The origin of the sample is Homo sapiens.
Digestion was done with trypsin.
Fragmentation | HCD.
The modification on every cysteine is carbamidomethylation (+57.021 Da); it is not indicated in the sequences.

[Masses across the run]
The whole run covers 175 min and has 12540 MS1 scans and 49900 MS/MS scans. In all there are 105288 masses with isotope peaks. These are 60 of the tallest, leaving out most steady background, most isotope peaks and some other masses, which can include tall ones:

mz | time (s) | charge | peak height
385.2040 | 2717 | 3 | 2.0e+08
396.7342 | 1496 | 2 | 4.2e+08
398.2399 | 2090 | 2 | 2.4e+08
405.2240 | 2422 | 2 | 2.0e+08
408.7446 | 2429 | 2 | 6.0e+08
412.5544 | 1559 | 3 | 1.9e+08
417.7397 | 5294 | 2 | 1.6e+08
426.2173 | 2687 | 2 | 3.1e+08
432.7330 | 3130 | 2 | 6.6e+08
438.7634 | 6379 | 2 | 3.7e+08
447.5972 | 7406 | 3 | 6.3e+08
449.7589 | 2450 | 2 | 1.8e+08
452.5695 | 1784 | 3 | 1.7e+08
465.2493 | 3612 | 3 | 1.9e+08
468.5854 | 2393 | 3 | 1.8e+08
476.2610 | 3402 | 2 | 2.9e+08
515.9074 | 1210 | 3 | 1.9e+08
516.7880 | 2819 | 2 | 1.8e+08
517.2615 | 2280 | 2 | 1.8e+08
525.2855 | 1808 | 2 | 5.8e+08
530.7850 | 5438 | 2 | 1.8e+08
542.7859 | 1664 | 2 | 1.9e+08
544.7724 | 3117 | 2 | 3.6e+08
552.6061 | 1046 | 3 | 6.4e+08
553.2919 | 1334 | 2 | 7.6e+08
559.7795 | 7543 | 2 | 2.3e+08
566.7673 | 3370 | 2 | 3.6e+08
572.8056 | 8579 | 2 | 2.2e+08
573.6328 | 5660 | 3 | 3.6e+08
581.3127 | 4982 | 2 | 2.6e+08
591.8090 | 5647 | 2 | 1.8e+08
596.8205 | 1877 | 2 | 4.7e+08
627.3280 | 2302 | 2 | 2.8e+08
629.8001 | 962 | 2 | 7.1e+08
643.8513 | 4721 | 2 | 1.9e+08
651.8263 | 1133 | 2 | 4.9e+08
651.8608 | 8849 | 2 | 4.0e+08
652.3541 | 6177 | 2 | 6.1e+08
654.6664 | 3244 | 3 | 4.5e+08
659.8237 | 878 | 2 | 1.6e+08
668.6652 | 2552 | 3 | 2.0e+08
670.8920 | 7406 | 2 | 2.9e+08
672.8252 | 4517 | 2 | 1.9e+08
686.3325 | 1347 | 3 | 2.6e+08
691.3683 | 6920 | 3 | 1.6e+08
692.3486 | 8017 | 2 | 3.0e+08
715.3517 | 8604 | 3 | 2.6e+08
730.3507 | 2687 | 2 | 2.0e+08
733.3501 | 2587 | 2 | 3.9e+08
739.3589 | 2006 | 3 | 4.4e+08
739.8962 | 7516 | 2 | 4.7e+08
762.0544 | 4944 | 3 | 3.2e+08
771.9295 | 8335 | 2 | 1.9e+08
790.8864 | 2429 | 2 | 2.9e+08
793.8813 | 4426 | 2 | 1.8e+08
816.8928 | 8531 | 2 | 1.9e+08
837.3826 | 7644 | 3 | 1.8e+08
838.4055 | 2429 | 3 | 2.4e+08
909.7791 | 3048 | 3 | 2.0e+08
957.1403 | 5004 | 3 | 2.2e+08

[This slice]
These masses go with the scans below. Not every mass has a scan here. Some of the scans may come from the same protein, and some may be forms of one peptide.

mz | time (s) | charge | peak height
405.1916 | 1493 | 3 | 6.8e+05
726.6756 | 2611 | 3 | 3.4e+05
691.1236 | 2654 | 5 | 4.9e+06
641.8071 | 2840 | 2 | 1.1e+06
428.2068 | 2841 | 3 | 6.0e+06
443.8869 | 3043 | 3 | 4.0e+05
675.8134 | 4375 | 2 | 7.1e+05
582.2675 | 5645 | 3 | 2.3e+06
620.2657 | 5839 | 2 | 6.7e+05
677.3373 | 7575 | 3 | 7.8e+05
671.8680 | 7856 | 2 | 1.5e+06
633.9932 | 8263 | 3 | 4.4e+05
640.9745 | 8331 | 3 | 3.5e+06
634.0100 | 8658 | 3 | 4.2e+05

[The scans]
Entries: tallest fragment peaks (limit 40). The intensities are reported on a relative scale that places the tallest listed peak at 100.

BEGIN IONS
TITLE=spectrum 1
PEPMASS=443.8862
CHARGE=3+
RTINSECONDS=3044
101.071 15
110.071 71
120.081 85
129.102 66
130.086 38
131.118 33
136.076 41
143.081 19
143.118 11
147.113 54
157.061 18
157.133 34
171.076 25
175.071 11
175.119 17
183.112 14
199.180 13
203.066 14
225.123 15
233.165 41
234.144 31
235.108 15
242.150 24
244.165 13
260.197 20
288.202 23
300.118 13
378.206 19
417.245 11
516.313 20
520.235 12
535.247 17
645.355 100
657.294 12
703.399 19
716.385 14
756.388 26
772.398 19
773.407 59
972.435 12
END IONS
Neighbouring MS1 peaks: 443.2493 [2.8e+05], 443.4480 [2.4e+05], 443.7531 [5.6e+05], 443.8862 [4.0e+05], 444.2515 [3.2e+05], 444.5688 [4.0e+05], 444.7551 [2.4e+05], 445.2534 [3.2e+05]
Annotation: 147.113 = y1 +K | 234.144 = y2 +S | 520.235 = y5 +NGD | 657.294 = y6 +H | 972.435 = y9 +SDL | 535.247 = y10++ +P | 129.102 = y1-H2O | 130.086 = y1-NH3 | 233.165 = a2 | 300.118 = internal-PSD | 110.071 = H immonium | 120.081 = F immonium
Best match: FLPSDLHNGDSK - 99%
Protein: Sulfotransferase 4A1 (SULT4A1, Q9BR01)

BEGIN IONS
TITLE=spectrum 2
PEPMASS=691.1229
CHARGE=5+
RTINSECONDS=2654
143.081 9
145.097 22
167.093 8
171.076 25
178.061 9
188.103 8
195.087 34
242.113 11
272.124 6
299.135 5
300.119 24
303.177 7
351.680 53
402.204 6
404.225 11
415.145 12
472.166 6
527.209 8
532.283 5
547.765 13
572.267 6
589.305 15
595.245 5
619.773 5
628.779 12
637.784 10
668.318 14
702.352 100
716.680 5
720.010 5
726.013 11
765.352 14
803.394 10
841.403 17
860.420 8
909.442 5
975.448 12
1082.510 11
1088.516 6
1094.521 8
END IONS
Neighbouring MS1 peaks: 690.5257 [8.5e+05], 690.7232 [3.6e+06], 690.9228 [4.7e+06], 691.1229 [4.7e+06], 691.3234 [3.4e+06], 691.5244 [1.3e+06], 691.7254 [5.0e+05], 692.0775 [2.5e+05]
Annotation: no assignments
Best match: unidentified

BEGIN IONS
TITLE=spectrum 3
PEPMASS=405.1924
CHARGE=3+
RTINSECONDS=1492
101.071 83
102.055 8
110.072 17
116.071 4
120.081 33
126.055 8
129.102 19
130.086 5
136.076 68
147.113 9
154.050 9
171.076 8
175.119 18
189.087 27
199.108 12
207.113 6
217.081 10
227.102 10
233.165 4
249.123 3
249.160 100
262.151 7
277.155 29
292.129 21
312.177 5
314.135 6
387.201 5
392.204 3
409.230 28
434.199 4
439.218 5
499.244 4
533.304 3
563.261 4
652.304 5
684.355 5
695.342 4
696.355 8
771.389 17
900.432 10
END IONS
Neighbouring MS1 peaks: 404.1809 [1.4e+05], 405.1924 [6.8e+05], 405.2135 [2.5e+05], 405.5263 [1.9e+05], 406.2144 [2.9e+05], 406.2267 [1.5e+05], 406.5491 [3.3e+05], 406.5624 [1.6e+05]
Annotation: 175.119 = y1 +R | 312.177 = y2 +H | 409.230 = y3 +P | 684.355 = y5 +FQ | 771.389 = y6 +S | 900.432 = y7 +E | 499.244 = y8++ +P | 217.081 = b2 +SE | 314.135 = b3 +P | 392.204 = y3-NH3 | 189.087 = a2 | 101.071 = Q immonium | 102.055 = E immonium | 110.072 = H immonium | 120.081 = F immonium
Best match: SEPESFQPHR - 99%
Protein: Sterol 26-hydroxylase, mitochondrial (CYP27A1, Q02318)

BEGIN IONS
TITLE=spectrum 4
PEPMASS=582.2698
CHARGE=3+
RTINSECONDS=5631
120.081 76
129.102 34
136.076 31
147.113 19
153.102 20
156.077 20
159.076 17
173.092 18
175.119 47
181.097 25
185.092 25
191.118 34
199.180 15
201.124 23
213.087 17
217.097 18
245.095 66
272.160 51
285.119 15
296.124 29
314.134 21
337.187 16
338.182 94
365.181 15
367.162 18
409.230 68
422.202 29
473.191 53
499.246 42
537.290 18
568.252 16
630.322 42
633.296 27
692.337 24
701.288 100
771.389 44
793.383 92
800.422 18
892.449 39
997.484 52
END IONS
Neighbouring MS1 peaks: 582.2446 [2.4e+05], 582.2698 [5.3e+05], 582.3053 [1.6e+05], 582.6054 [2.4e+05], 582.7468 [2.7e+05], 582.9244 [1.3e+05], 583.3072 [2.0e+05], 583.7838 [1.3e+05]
Relative to scan 3, the neutral mass is about 531.23 Da heavier. Shared peaks include that scan's y1, y3, y6 and y8++.
Annotation: 175.119 = y1 +R | 409.230 = y3 +PH | 537.290 = y4 +Q | 771.389 = y6 +SF | 997.484 = y8 +PE | 499.246 = y8++ | 213.087 = b2 +DP | 314.134 = b3 +T | 296.124 = b3-H2O | 367.162 = b4-H2O | 185.092 = a2 | 120.081 = F immonium
Best match: DPTAFSEPESFQPHR - 99%
Protein: Sterol 26-hydroxylase, mitochondrial (CYP27A1, Q02318)

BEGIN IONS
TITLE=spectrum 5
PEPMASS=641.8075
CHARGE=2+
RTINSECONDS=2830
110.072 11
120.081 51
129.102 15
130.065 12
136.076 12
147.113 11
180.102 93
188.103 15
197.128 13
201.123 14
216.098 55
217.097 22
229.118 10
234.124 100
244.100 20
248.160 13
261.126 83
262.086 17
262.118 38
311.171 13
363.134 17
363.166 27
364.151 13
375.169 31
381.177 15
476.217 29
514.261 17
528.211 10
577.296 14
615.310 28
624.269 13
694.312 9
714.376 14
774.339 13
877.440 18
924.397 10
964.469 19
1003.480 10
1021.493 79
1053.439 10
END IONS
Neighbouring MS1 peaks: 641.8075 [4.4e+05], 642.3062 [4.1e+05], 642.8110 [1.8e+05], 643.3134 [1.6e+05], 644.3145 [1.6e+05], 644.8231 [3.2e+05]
Annotation: 147.113 = y1 +K | 248.160 = y2 +T | 514.261 = y4 +HE | 615.310 = y5 +T | 714.376 = y6 +V | 877.440 = y7 +Y | 964.469 = y8 +S | 1021.493 = y9 +G | 262.118 = b2 +NF | 129.102 = y1-H2O | 1003.480 = y9-H2O | 234.124 = a2 | 201.123 = internal-VT | 110.072 = H immonium | 120.081 = F immonium | 136.076 = Y immonium
Best match: NFGSYVTHETK - 99%
Protein: Dynein light chain 1, cytoplasmic (DYNLL1, P63167) (or a close relative)

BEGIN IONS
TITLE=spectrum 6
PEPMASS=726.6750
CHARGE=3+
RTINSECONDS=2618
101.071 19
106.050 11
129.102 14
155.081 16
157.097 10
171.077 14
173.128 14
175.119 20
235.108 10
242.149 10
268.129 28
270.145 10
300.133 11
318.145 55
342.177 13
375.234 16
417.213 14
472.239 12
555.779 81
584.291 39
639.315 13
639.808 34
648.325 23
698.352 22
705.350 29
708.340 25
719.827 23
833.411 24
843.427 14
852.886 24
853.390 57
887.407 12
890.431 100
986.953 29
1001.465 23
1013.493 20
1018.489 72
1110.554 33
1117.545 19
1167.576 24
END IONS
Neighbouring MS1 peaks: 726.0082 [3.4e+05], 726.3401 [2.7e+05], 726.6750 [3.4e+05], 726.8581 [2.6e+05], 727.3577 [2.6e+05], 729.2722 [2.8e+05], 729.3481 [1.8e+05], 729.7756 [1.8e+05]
Annotation: no assignments
Best match: no reliable match

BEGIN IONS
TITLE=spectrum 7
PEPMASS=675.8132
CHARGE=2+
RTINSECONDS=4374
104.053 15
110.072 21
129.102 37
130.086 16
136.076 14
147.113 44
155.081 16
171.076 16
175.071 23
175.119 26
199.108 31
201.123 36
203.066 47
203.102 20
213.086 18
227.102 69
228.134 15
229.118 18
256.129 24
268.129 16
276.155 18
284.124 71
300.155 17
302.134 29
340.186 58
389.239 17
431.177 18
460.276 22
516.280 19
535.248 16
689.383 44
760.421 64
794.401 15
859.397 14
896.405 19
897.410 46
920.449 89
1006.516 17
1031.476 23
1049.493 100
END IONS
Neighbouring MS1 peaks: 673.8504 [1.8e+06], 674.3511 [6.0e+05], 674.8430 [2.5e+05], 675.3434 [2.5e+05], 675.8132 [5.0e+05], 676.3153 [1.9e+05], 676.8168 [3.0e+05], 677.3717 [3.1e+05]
Annotation: 147.113 = y1 +K | 276.155 = y2 +E | 389.239 = y3 +L | 460.276 = y4 +A | 689.383 = y6 +TQ | 760.421 = y7 +A | 920.449 = y8 +C | 1049.493 = y9 +E | 203.066 = b2 +DS | 302.134 = b3 +V | 431.177 = b4 +E | 129.102 = y1-H2O | 130.086 = y1-NH3 | 1031.476 = y9-H2O | 284.124 = b3-H2O | 175.071 = a2 | 201.123 = internal-VE-CO | 229.118 = internal-VE
Best match: DSVECATQALEK - 99%
Protein: Dynein light chain 1, cytoplasmic (DYNLL1, P63167)

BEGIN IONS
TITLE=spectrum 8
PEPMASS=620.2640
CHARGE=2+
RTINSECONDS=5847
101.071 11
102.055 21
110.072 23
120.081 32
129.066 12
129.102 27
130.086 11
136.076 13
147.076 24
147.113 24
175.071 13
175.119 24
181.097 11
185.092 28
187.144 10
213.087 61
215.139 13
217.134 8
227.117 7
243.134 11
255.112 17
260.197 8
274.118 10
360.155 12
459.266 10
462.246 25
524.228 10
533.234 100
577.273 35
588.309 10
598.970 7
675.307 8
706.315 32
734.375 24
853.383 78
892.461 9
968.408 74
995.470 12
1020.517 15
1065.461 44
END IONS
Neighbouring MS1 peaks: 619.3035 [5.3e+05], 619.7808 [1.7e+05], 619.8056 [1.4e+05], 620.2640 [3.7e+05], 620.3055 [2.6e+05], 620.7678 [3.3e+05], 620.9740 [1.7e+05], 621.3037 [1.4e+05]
Annotation: 175.119 = y1 +R | 462.246 = y3 +TW | 577.273 = y4 +D | 706.315 = y5 +E | 853.383 = y6 +F | 968.408 = y7 +D | 1065.461 = y8 +P | 533.234 = y8++ | 175.071 = b2 +SS | 524.228 = y8-H2O++ | 147.076 = a2 | 185.092 = internal-SP | 213.087 = internal-PD | 360.155 = internal-PDF | 102.055 = E immonium | 120.081 = F immonium
Best match: SSPDFEDTWR - 90%
Protein: Ubiquinone biosynthesis protein COQ9, mitochondrial (COQ9, O75208)

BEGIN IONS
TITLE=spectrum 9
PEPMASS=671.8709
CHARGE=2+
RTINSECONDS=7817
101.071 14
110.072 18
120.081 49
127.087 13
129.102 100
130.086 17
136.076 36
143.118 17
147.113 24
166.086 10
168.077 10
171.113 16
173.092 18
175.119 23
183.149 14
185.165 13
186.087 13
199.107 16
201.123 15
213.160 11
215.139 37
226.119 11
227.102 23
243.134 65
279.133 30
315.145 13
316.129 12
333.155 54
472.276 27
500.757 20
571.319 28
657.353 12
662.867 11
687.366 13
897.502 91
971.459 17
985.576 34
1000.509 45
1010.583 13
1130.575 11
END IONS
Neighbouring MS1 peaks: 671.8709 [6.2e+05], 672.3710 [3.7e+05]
Annotation: 147.113 = y1 +K | 472.276 = y4 +PVE | 687.366 = y6 +NT | 897.502 = y8 +PL | 1010.583 = y9 +L | 186.087 = b2 +QG | 333.155 = b3 +F | 129.102 = y1-H2O | 130.086 = y1-NH3 | 168.077 = b2-H2O | 315.145 = b3-H2O | 316.129 = b3-NH3 | 101.071 = a1 | 662.867 = precursor-H2O++ | 120.081 = F immonium
Best match: QGFLPLNTPVEK - 99%
Protein: RIMS-binding protein 2 (RIMBP2, O15034)

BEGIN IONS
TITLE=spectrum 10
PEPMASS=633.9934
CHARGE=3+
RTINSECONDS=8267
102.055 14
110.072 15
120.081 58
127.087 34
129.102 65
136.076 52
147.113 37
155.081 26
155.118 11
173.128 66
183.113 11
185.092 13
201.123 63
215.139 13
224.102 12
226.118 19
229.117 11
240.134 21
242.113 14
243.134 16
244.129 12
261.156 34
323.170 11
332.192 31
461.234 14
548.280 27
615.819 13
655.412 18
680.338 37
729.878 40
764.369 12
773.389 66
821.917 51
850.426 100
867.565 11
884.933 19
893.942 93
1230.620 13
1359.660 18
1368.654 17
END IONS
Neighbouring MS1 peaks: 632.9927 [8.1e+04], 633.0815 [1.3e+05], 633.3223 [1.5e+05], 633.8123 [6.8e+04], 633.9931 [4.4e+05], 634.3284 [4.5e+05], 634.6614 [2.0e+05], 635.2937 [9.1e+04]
Annotation: 147.113 = y1 +K | 261.156 = y2 +N | 332.192 = y3 +A | 461.234 = y4 +E | 1230.620 = y10 | 615.819 = y10++ | 1359.660 = y11 +E | 680.338 = y11++ | 729.878 = y12++ +V | 773.389 = y13++ +S | 821.917 = y14++ +P | 548.280 = y14+++ | 850.426 = y15++ +G | 893.942 = y16++ +S | 201.123 = b2 +LS | 129.102 = y1-H2O | 244.129 = y2-NH3 | 884.933 = y16-H2O++ | 183.113 = b2-H2O | 240.134 = b3-H2O | 173.128 = a2 | 127.087 = internal-GP-CO | 155.081 = internal-GP | 185.092 = internal-PS | 215.139 = internal-EL-CO | 224.102 = internal-SGP-H2O | 229.117 = internal-VE | 242.113 = internal-SGP | 243.134 = internal-EL | 102.055 = E immonium
Best match: LSGPSVEELERELEANK - 99%
Protein: Golgi-associated PDZ and coiled-coil motif-containing protein (GOPC, Q9HD26)

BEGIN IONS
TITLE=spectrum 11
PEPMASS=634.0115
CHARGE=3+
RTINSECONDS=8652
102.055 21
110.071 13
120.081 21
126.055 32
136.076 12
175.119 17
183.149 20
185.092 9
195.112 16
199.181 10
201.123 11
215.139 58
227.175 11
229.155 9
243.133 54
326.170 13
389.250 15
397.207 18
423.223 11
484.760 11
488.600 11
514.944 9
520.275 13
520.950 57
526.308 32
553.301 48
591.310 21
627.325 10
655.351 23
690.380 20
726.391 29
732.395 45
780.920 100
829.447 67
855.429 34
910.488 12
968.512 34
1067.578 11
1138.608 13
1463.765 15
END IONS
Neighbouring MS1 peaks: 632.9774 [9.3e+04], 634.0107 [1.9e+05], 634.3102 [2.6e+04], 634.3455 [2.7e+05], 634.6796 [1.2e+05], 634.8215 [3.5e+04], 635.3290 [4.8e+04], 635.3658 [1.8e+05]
Annotation: 175.119 = y1 +R | 389.250 = y3 +TL | 526.308 = y4 +H | 655.351 = y5 +E | 726.391 = y6 +A | 855.429 = y7 +E | 968.512 = y8 +I | 484.760 = y8++ | 1067.578 = y9 +V | 1138.608 = y10 +A | 627.325 = y11++ +D | 732.395 = y13++ +PL | 780.920 = y14++ +P | 520.950 = y14+++ | 829.447 = y15++ +P | 553.301 = y15+++ | 243.133 = b2 +IE | 215.139 = a2 | 195.112 = internal-PP | 326.170 = internal-PLD | 397.207 = internal-PLDA | 423.223 = internal-PPLD | 520.275 = internal-PPPLD | 591.310 = internal-PPPLDA | 102.055 = E immonium | 110.071 = H immonium
Best match: IEPPPLDAVIEAEHTLR - 99%
Protein: ATP-dependent RNA helicase A (DHX9, Q08211)

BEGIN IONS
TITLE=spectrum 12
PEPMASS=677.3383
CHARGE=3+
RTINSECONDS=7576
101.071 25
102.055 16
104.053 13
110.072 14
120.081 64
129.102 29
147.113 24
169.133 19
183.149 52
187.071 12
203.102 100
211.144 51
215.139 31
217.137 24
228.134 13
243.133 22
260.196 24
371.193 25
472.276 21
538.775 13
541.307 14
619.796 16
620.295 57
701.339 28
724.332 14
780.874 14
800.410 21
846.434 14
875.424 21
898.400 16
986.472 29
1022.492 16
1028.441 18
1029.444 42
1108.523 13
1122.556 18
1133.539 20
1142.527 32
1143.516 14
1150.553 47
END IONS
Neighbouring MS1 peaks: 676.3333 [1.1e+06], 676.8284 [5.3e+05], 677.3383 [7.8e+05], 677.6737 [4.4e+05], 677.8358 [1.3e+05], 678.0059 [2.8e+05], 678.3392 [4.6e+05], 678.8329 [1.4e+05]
Annotation: 147.113 = y1 +K | 260.196 = y2 +L | 541.307 = y5 +SGH | 701.339 = y6 +C | 800.410 = y7 +V | 986.472 = y9 +GE | 1133.539 = y10 +F | 724.332 = y14++ | 780.874 = y15++ +I | 243.133 = b2 +IE | 371.193 = b3 +Q | 129.102 = y1-H2O | 215.139 = a2 | 101.071 = Q immonium | 102.055 = E immonium | 110.072 = H immonium | 120.081 = F immonium
Best match: IEQVIGAGEFGEVCSGHLK - 99%
Protein: Ephrin type-B receptor 2 (EPHB2, P29323)

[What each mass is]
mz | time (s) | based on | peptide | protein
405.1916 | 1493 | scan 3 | SEPESFQPHR | CYP27A1
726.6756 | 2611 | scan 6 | no label | -
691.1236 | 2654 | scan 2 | no label | -
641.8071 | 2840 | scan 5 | NFGSYVTHETK | DYNLL1 (or a close relative)
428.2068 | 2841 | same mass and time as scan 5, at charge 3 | NFGSYVTHETK | DYNLL1 (or a close relative)
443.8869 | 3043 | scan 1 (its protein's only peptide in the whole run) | FLPSDLHNGDSK | SULT4A1 (rests on one peptide)
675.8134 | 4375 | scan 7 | DSVECATQALEK | DYNLL1
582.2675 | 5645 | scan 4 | DPTAFSEPESFQPHR | CYP27A1
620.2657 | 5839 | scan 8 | SSPDFEDTWR | COQ9
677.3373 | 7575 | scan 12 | IEQVIGAGEFGEVCSGHLK | EPHB2
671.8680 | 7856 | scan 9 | QGFLPLNTPVEK | RIMBP2
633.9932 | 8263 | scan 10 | LSGPSVEELERELEANK | GOPC
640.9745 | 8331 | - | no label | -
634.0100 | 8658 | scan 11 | IEPPPLDAVIEAEHTLR | DHX9

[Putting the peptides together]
- Scans 3 and 4: 2 peptides of Sterol 26-hydroxylase, mitochondrial (CYP27A1, Q02318). These scans cover residues 434-448 of its 531 residues.
- Scans 5 and 7: 2 peptides of Dynein light chain 1, cytoplasmic (DYNLL1, P63167). These scans cover residues 20-31 and 61-71 of its 89 residues. 1 of the peptides could also come from a close relative.